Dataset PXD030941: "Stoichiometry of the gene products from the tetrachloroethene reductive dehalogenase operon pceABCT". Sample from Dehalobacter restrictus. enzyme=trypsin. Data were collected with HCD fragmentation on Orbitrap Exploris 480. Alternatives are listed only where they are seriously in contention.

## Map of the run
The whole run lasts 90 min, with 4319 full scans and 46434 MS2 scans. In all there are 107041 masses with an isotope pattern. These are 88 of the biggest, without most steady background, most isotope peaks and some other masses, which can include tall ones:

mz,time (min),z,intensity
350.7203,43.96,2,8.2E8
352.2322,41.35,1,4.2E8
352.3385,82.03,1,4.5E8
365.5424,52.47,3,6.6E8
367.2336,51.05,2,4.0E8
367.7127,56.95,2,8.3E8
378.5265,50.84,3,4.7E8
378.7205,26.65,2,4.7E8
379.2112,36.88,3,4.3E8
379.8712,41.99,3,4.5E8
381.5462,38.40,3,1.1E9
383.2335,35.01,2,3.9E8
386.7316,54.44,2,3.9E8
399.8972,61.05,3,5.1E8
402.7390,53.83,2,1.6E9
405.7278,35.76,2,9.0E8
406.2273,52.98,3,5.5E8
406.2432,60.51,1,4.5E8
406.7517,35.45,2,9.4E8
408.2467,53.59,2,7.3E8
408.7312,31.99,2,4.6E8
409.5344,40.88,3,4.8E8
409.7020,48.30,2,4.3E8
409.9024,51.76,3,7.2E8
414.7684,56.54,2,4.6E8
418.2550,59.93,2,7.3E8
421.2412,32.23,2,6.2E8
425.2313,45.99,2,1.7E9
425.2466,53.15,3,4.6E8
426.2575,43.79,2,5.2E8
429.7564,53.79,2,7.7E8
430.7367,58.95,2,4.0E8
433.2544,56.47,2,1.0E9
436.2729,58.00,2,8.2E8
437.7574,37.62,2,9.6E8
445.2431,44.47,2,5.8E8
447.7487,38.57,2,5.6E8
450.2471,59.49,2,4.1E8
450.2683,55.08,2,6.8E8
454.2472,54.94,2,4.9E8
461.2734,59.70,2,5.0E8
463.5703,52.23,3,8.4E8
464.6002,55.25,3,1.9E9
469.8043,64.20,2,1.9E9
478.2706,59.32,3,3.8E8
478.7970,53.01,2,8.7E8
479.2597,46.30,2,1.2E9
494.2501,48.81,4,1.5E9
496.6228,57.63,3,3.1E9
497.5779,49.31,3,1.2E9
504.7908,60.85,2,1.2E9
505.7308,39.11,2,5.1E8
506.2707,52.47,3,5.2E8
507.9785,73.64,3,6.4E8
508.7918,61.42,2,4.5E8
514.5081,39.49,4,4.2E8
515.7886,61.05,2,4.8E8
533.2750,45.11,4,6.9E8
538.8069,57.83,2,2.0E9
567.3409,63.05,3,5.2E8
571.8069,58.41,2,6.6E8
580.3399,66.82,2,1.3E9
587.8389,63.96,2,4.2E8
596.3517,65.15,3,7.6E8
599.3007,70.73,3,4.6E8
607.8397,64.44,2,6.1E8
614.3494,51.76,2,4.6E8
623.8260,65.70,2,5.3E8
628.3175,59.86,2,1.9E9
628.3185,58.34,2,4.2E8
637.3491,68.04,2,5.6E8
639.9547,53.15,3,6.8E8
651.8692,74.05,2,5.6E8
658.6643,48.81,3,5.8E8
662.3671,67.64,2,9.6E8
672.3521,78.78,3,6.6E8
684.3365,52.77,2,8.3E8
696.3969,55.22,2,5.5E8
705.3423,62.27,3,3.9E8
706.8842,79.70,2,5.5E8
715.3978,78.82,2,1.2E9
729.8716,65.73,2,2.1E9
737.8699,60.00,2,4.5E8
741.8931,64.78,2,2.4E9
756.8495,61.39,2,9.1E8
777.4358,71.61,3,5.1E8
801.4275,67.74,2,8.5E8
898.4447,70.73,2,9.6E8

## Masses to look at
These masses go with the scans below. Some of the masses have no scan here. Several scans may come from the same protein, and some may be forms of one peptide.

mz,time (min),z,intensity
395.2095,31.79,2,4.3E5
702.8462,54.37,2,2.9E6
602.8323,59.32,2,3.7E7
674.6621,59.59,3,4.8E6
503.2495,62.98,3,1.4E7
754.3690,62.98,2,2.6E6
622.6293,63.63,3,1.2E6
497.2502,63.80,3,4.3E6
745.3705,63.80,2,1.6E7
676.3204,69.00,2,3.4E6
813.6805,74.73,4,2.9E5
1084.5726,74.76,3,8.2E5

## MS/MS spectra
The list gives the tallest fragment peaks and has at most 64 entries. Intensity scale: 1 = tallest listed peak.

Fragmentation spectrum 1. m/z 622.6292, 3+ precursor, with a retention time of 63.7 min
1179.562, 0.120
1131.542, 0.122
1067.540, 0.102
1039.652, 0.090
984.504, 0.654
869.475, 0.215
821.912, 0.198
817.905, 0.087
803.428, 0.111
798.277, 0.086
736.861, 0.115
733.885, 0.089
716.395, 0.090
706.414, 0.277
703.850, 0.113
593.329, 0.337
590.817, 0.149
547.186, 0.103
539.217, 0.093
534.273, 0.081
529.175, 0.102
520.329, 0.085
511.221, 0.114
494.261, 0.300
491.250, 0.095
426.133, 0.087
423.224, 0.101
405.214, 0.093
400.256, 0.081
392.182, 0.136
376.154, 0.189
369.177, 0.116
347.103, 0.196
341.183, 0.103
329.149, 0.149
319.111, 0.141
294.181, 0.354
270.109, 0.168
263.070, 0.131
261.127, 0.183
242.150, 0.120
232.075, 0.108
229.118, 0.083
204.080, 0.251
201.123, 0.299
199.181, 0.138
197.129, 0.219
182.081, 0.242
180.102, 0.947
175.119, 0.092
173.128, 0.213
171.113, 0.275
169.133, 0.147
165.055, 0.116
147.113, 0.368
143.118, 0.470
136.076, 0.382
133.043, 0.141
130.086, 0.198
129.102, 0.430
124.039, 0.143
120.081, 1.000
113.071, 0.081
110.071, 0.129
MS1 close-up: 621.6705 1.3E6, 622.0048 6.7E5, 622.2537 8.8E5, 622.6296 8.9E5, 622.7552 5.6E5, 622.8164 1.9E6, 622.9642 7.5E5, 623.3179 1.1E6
Best hit: C[+57.0215]ADINLDDFLRQEEK, probability 90%
Protein: Serine--tRNA ligase (serS, A0A857DFW0)
Assigned peaks: {"120.081": "imm. F", "129.102": "y1-H2O", "130.086": "y1-NH3", "133.043": "a1", "147.113": "y1", "204.080": "a2", "232.075": "b2", "319.111": "a3", "347.103": "b3", "703.850": "y11++", "817.905": "y13++", "1179.562": "y9"}
Probably mixed in: LM[+15.9949]DYIVAEFK, 2+, precursor 622.82. Ions: b2 261.127, y2 294.181, b3 376.154, y3 423.224, y4 494.261, b4 539.217, y5 593.329, y6 706.414, y7 869.475, y8 984.504, y9 1131.542

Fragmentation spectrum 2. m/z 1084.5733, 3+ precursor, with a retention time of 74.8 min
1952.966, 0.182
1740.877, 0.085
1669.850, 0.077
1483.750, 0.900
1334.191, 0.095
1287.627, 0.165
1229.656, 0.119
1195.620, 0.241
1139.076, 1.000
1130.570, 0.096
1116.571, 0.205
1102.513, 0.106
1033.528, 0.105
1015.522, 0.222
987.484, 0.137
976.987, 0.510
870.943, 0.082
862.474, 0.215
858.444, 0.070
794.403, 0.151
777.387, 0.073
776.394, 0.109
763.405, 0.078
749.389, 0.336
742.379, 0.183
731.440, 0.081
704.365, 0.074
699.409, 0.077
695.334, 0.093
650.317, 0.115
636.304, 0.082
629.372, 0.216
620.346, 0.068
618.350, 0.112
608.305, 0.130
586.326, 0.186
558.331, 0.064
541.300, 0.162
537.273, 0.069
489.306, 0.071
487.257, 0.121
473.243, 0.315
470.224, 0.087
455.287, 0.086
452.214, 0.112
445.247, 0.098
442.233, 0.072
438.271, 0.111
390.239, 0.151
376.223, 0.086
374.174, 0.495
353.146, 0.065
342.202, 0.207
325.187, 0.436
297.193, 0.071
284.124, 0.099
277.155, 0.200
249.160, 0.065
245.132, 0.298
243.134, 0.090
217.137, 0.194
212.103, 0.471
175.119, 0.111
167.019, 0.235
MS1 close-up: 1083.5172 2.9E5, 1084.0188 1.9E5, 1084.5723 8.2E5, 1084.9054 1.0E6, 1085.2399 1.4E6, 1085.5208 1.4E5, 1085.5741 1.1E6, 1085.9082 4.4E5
Best hit: MLEVLYLIPNIPDASVPVGKDENDNIQVR, probability 99%
Protein: Serine--tRNA ligase (serS, A0A857DFW0)
Assigned peaks: {"175.119": "y1", "212.103": "PN internal", "217.137": "a2", "243.134": "LE internal", "245.132": "b2", "249.160": "LY-CO internal", "277.155": "LY internal", "284.124": "PDA internal", "325.187": "IPN internal", "342.202": "LEV internal", "374.174": "b3", "376.223": "VLY internal", "390.239": "LYL internal", "438.271": "LIPN internal", "445.247": "a4", "455.287": "LEVL internal", "470.224": "PDASV internal", "473.243": "b4", "489.306": "VLYL internal", "558.331": "a5", "586.326": "b5", "608.305": "PNIPDA internal", "629.372": "y5", "742.379": "y13++", "749.389": "b6", "858.444": "y7", "862.474": "b7", "870.943": "y16++", "976.987": "y18++", "987.484": "y8", "1033.528": "y19++", "1102.513": "y9", "1130.570": "y21-NH3++", "1139.076": "y21++", "1195.620": "y22++", "1287.627": "y11", "1483.750": "y13", "1669.850": "y15", "1740.877": "y16", "1952.966": "y18"}

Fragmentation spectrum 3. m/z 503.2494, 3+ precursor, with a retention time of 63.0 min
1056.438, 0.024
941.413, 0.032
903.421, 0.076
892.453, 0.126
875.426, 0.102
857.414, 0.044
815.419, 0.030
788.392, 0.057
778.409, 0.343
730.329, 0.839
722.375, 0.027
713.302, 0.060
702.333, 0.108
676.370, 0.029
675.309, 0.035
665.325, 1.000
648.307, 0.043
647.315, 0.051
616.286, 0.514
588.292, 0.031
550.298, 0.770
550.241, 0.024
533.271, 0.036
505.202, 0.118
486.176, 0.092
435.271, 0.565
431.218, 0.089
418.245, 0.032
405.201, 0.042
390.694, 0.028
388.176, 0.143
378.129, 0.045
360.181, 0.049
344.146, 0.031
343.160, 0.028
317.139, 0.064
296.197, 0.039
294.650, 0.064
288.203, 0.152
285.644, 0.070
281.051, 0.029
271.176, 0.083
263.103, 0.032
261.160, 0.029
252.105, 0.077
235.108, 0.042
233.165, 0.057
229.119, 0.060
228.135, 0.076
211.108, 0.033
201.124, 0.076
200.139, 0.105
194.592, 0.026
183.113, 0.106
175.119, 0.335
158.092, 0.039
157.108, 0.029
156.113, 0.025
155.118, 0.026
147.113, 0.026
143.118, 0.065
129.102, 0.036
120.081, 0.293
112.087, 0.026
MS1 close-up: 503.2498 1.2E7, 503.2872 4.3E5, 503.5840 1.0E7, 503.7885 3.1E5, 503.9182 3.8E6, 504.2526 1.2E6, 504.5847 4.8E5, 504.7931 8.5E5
Best hit: RC[+57.0215]ADINLDDFLR, probability 99%
Protein: Serine--tRNA ligase (serS, A0A857DFW0)
Assigned peaks: {"112.087": "imm. R-NH3", "120.081": "imm. F", "157.108": "y1-H2O", "158.092": "y1-NH3", "175.119": "y1", "194.592": "b3++", "200.139": "IN-CO internal", "201.124": "DI-CO internal", "228.135": "IN internal", "229.119": "DI internal", "233.165": "FL-CO internal", "235.108": "DF-CO internal", "252.105": "b4++", "261.160": "FL internal", "263.103": "DF internal", "271.176": "y2-NH3", "288.203": "y2", "317.139": "b2", "343.160": "DIN internal", "344.146": "LDD internal", "360.181": "a3", "378.129": "DDF internal", "388.176": "b3", "418.245": "y3-NH3", "435.271": "y3", "486.176": "b4-NH3", "533.271": "y4-NH3", "550.298": "y4", "588.292": "a5", "616.286": "b5", "647.315": "y5-H2O", "665.325": "y5", "702.333": "a6", "713.302": "b6-NH3", "730.329": "b6", "778.409": "y6", "875.426": "y7-NH3", "892.453": "y7", "941.413": "b8-NH3", "1056.438": "b9-NH3"}

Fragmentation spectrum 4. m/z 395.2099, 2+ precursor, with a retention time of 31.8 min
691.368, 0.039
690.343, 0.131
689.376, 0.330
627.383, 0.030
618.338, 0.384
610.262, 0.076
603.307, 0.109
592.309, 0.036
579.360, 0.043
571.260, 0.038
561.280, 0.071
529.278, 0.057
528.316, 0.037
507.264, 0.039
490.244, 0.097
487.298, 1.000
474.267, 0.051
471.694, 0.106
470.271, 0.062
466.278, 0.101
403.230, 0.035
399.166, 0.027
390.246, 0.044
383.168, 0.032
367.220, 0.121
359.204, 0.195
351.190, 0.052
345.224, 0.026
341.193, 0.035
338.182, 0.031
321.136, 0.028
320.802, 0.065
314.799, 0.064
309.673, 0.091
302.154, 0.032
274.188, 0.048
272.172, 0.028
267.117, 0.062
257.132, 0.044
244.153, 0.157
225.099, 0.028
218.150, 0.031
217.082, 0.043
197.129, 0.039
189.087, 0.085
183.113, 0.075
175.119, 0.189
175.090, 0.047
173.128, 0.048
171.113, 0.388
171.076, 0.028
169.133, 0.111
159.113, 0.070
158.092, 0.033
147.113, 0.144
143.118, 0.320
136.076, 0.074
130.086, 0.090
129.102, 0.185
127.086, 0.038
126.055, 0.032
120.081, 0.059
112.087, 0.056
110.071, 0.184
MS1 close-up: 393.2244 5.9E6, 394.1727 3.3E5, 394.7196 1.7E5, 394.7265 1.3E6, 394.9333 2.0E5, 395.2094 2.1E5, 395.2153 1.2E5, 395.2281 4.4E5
Best hit: VSEEVAR, probability 85%
Protein: Serine--tRNA ligase (serS, A0A857DFW0)
Assigned peaks: {"112.087": "imm. R-NH3", "158.092": "y1-NH3", "159.113": "a2", "175.119": "y1", "302.154": "y5++", "345.224": "y3", "474.267": "y4", "603.307": "y5", "690.343": "y6"}

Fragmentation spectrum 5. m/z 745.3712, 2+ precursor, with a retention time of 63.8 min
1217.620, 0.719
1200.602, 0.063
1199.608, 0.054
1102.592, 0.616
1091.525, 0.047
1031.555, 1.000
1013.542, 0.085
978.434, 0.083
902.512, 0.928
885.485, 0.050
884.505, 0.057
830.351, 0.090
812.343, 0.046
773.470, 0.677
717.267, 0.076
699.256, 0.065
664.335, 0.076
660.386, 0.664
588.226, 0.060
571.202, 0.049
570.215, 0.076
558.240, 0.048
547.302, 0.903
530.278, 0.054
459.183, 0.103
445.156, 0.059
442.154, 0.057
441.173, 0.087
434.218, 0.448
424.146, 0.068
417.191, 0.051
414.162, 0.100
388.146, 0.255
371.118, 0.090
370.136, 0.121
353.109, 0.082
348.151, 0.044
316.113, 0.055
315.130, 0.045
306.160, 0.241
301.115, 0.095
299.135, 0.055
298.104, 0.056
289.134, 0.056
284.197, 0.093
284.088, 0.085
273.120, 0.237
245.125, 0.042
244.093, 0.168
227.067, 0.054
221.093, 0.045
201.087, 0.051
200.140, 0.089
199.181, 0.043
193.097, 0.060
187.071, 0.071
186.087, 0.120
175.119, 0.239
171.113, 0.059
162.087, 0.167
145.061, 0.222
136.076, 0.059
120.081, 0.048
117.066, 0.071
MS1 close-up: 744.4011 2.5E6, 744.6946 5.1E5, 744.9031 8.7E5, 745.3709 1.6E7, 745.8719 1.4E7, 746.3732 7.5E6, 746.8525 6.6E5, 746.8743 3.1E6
Best hit: SGQDAEELILQMR, probability 99%
Protein: Serine--tRNA ligase (serS, A0A857DFW0)
Assigned peaks: {"117.066": "a2", "145.061": "b2", "175.119": "y1", "186.087": "GQ internal", "187.071": "DA internal", "201.087": "AE internal", "244.093": "QD internal", "245.125": "a3", "273.120": "b3", "289.134": "y2-NH3", "298.104": "DAE-H2O internal", "301.115": "GQD internal", "306.160": "y2", "315.130": "QDA internal", "316.113": "DAE internal", "370.136": "b4-H2O", "371.118": "b4-NH3", "388.146": "b4", "417.191": "y3-NH3", "434.218": "y3", "441.173": "b5-H2O", "442.154": "b5-NH3", "445.156": "DAEE internal", "459.183": "b5", "530.278": "y4-NH3", "547.302": "y4", "570.215": "b6-H2O", "571.202": "b6-NH3", "588.226": "b6", "660.386": "y5", "664.335": "y11-H2O++", "699.256": "b7-H2O", "717.267": "b7", "773.470": "y6", "812.343": "b8-H2O", "830.351": "b8", "884.505": "y7-H2O", "885.485": "y7-NH3", "902.512": "y7", "1013.542": "y8-H2O", "1031.555": "y8", "1102.592": "y9", "1199.608": "y10-H2O", "1200.602": "y10-NH3", "1217.620": "y10"}

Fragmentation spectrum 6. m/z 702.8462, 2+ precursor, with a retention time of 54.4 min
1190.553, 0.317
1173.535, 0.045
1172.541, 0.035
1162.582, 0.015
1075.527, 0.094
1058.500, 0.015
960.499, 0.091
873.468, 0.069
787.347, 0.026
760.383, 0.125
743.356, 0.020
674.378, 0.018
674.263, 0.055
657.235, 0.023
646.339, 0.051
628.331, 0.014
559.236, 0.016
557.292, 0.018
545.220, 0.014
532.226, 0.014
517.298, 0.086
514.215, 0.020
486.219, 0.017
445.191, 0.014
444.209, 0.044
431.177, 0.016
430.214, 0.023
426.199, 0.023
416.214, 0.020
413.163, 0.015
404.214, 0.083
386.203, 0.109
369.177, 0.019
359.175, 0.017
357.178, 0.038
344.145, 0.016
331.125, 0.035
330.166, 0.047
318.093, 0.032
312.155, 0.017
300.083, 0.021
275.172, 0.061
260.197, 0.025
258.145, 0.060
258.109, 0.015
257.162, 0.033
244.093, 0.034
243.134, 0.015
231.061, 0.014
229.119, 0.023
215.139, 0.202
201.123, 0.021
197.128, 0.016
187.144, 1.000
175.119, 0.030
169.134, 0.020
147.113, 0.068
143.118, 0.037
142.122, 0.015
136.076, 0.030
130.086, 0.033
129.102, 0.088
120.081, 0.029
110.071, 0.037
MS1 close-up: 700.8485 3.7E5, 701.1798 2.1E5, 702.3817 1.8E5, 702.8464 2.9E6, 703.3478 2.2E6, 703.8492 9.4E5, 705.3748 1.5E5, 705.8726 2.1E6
Best hit: TLDDSLNEIEQK, probability 99%
Protein: Serine--tRNA ligase (serS, A0A857DFW0)
Assigned peaks: {"129.102": "y1-H2O", "130.086": "y1-NH3", "147.113": "y1", "187.144": "a2", "197.128": "b2-H2O", "201.123": "SL internal", "215.139": "b2", "229.119": "LD internal", "231.061": "DD internal", "243.134": "EI internal", "244.093": "NE internal", "257.162": "y2-H2O", "258.109": "EQ internal", "258.145": "y2-NH3", "275.172": "y2", "300.083": "DDS-H2O internal", "312.155": "b3-H2O", "318.093": "DDS internal", "330.166": "b3", "344.145": "LDD internal", "357.178": "LNE internal", "386.203": "y3-H2O", "404.214": "y3", "431.177": "LDDS internal", "444.209": "SLNE internal", "445.191": "b4", "486.219": "NEIE internal", "514.215": "b5-H2O", "517.298": "y4", "532.226": "b5", "628.331": "y5-H2O", "646.339": "y5", "743.356": "y6-NH3", "760.383": "y6", "873.468": "y7", "960.499": "y8", "1058.500": "y9-NH3", "1075.527": "y9", "1172.541": "y10-H2O", "1173.535": "y10-NH3", "1190.553": "y10"}

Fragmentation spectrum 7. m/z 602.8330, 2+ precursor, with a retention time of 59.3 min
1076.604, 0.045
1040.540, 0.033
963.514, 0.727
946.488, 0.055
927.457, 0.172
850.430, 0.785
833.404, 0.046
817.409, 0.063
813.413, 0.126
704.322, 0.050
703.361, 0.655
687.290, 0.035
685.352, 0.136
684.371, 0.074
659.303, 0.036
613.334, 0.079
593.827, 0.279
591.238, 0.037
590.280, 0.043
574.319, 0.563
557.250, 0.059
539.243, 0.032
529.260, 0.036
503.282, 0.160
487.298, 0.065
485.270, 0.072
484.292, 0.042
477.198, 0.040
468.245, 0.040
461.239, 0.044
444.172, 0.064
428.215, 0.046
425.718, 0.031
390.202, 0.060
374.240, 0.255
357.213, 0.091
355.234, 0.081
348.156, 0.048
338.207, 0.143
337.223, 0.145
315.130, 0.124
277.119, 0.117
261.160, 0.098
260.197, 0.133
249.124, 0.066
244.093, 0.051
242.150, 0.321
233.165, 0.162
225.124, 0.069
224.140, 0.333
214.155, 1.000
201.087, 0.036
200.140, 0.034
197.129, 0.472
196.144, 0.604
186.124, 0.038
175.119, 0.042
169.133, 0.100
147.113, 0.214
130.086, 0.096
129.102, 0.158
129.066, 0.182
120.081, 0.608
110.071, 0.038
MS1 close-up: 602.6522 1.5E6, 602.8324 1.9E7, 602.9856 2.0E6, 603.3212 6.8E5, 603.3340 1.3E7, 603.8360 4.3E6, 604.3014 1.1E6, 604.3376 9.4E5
Best hit: QILFEAENLK, probability 99%
Protein: Serine--tRNA ligase (serS, A0A857DFW0)
Assigned peaks: {"120.081": "imm. F", "129.102": "y1-H2O", "130.086": "y1-NH3", "147.113": "y1", "201.087": "EA internal", "214.155": "a2", "224.140": "b2-H2O", "225.124": "b2-NH3", "233.165": "LF-CO internal", "242.150": "b2", "244.093": "EN internal", "249.124": "FE-CO internal", "260.197": "y2", "261.160": "LF internal", "277.119": "FE internal", "315.130": "AEN internal", "337.223": "b3-H2O", "338.207": "b3-NH3", "348.156": "FEA internal", "355.234": "b3", "357.213": "y3-NH3", "374.240": "y3", "390.202": "LFE internal", "425.718": "y7++", "428.215": "AENL internal", "444.172": "EAEN internal", "461.239": "LFEA internal", "477.198": "FEAE internal", "484.292": "b4-H2O", "485.270": "b4-NH3", "503.282": "y4", "574.319": "y5", "593.827": "prec-H2O++", "613.334": "b5-H2O", "684.371": "b6-H2O", "685.352": "b6-NH3", "703.361": "y6", "813.413": "b7-H2O", "833.404": "y7-NH3", "850.430": "y7", "927.457": "b8-H2O", "946.488": "y8-NH3", "963.514": "y8", "1040.540": "b9-H2O", "1076.604": "y9"}

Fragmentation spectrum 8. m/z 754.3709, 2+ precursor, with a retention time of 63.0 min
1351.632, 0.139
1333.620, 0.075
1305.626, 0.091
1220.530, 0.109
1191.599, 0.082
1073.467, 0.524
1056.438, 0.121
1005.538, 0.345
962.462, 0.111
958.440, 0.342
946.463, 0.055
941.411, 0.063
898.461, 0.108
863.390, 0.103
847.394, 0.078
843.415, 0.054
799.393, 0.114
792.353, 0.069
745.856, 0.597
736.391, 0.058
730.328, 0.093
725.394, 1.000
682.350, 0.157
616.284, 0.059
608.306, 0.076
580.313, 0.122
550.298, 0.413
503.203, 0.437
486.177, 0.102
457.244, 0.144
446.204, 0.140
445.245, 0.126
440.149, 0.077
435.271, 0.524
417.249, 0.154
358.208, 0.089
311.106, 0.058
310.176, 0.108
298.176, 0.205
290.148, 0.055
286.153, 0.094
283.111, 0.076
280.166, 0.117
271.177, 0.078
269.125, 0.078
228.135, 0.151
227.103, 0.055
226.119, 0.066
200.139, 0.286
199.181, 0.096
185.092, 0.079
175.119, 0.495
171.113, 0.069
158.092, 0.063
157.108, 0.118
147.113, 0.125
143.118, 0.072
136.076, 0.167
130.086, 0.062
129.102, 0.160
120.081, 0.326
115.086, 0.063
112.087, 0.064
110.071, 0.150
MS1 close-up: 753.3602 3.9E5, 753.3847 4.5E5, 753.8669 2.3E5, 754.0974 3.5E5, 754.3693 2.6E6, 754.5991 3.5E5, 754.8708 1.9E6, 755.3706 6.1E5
Same neutral mass as scan 3, in a different charge state and at about the same time. The peaks in common include that scan's b5, b6, y1, y3 and y4.
Best hit: RC[+57.0215]ADINLDDFLR, probability 99%
Protein: Serine--tRNA ligase (serS, A0A857DFW0)
Assigned peaks: {"112.087": "imm. R-NH3", "120.081": "imm. F", "157.108": "y1-H2O", "158.092": "y1-NH3", "175.119": "y1", "200.139": "IN-CO internal", "228.135": "IN internal", "271.177": "y2-NH3", "435.271": "y3", "486.177": "b4-NH3", "503.203": "b4", "550.298": "y4", "616.284": "b5", "730.328": "b6", "745.856": "prec-NH3++", "843.415": "b7", "941.411": "b8-NH3", "958.440": "b8", "1005.538": "y8", "1056.438": "b9-NH3", "1073.467": "b9", "1191.599": "y10", "1220.530": "b10", "1305.626": "a11", "1333.620": "b11", "1351.632": "y11"}

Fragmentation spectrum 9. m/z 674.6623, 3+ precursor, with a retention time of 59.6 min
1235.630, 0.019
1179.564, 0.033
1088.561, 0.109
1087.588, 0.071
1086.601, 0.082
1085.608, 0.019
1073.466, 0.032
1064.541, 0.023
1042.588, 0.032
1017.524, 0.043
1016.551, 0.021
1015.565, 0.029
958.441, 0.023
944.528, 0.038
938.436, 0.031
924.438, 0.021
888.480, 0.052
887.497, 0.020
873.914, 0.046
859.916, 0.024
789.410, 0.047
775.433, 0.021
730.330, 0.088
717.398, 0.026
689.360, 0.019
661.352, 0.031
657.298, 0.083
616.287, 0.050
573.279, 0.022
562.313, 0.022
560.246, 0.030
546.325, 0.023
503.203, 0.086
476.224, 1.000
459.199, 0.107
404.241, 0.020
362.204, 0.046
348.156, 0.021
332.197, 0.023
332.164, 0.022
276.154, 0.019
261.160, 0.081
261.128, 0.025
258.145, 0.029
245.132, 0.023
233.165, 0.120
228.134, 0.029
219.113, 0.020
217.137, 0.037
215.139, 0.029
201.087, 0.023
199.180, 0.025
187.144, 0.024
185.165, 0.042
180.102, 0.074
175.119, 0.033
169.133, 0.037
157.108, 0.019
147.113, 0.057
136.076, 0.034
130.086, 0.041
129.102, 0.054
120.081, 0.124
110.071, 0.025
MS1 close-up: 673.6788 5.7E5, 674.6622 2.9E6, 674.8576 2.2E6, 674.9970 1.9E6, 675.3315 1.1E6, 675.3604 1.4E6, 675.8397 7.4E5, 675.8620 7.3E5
Relative to scan 1, this peptide measures about 156.10 Da heavier. Shared peaks include scan 1's y1 and y9. Shifted by that mass: that scan's b3 to 503.203 (b4 here).
Best hit: RC[+57.0215]ADINLDDFLRQEEK, probability 99%
Protein: Serine--tRNA ligase (serS, A0A857DFW0)
Assigned peaks: {"120.081": "imm. F", "129.102": "y1-H2O", "130.086": "y1-NH3", "147.113": "y1", "258.145": "y2-H2O", "276.154": "y2", "503.203": "b4", "616.287": "b5", "689.360": "y5", "730.330": "b6", "873.914": "b14++", "924.438": "y15-H2O++", "938.436": "b15++", "958.441": "b8", "1064.541": "y8", "1073.466": "b9", "1179.564": "y9"}

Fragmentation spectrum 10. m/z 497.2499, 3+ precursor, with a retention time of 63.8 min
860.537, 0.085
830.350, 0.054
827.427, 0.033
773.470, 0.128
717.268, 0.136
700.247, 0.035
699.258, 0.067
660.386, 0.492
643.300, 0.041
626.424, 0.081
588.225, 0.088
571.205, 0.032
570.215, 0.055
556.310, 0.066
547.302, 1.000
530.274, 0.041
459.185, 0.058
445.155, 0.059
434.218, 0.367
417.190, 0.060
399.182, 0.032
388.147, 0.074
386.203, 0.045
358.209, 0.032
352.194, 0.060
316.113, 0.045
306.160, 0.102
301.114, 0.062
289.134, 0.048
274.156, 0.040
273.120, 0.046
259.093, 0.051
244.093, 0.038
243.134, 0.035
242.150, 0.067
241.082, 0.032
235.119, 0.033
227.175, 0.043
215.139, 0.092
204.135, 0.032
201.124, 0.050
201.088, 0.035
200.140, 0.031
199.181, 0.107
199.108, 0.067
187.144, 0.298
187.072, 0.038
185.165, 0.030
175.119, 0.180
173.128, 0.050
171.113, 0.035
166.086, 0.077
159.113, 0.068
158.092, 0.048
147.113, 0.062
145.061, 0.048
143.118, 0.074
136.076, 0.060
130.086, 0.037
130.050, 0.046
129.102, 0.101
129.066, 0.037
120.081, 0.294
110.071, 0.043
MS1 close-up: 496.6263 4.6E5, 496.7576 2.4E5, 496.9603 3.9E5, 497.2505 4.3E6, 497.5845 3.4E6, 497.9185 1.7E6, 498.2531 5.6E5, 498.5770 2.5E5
Same neutral mass as scan 5, at another charge and at about the same time. Recurring here: scan 5's b7, b8, y1, y2, y3, y4, y5 and y6.
Best hit: SGQDAEELILQMR, probability 99%
Protein: Serine--tRNA ligase (serS, A0A857DFW0)
Assigned peaks: {"145.061": "b2", "158.092": "y1-NH3", "175.119": "y1", "187.072": "DA internal", "199.181": "LI-CO internal", "201.088": "AE internal", "215.139": "EL-CO internal", "227.175": "LI internal", "241.082": "EE-H2O internal", "242.150": "LQ internal", "243.134": "EL internal", "244.093": "QD internal", "259.093": "EE internal", "273.120": "b3", "274.156": "y4++", "289.134": "y2-NH3", "301.114": "GQD internal", "306.160": "y2", "316.113": "DAE internal", "388.147": "b4", "417.190": "y3-NH3", "434.218": "y3", "445.155": "DAEE internal", "459.185": "b5", "530.274": "y4-NH3", "547.302": "y4", "570.215": "b6-H2O", "571.205": "b6-NH3", "588.225": "b6", "660.386": "y5", "699.258": "b7-H2O", "700.247": "b7-NH3", "717.268": "b7", "773.470": "y6", "830.350": "b8"}

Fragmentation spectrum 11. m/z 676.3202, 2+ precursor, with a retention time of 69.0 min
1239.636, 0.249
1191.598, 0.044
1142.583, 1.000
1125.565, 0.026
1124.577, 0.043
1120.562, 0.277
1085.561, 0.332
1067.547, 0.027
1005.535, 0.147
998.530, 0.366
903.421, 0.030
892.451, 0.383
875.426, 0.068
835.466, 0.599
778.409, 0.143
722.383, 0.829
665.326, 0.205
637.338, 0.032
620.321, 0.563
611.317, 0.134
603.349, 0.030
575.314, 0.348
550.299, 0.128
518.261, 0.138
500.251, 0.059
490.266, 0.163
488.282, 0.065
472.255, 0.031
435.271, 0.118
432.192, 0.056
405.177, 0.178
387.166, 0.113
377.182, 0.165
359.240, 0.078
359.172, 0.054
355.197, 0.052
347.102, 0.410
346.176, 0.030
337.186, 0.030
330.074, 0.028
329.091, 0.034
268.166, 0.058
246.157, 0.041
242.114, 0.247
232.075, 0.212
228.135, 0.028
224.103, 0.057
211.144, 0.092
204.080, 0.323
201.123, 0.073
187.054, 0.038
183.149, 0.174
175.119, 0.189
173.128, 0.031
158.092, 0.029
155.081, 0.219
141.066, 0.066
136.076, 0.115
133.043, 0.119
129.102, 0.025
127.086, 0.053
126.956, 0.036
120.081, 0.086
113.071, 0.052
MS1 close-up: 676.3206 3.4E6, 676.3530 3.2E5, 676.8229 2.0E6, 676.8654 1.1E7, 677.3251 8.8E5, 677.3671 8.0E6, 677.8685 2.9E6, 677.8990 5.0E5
Relative to scan 3, the neutral mass is about 156.10 Da lighter. Recurring here: scan 3's y1, y3, y4, y5, y6 and y7. Moved by the same mass: scan 3's b3 to 232.075 (b2 here).
Best hit: C[+57.0215]ADINLDDFLR, probability 99%
Protein: Serine--tRNA ligase (serS, A0A857DFW0)
Assigned peaks: {"120.081": "imm. F", "133.043": "a1", "158.092": "y1-NH3", "175.119": "y1", "204.080": "a2", "232.075": "b2", "329.091": "b3-H2O", "347.102": "b3", "435.271": "y3", "550.299": "y4", "665.326": "y5", "778.409": "y6", "875.426": "y7-NH3", "892.451": "y7", "1005.535": "y8", "1120.562": "y9", "1191.598": "y10"}
Probably mixed in: LPGSYLFSEIAR, 2+, precursor 676.87. Ions: b2 211.144, y2 246.157, b3 268.166, b4 355.197, y3 359.240, y4 488.282, b5 518.261, y5 575.314, y6 722.383, y7 835.466, y8 998.530, y9 1085.561, y10 1142.583, y11 1239.636

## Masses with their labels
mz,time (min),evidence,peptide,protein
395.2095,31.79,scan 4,VSEEVAR,serS
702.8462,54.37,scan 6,TLDDSLNEIEQK,serS
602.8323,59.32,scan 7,QILFEAENLK,serS
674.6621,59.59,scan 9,RC[+57.0215]ADINLDDFLRQEEK,serS
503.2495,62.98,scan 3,RC[+57.0215]ADINLDDFLR,serS
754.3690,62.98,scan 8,RC[+57.0215]ADINLDDFLR,serS
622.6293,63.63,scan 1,C[+57.0215]ADINLDDFLRQEEK,serS
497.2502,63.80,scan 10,SGQDAEELILQMR,serS
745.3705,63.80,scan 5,SGQDAEELILQMR,serS
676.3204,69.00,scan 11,C[+57.0215]ADINLDDFLR,serS
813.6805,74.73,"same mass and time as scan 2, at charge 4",MLEVLYLIPNIPDASVPVGKDENDNIQVR,serS
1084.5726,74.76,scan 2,MLEVLYLIPNIPDASVPVGKDENDNIQVR,serS

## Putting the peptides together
- Scans 1, 2, 3, 4, 5, 6, 7, 8, 9, 10 and 11: 9 peptides of Serine--tRNA ligase (serS, A0A857DFW0). These scans cover residues 21-36, 39-48, 54-60, 64-76 and 84-124 of its 421 residues.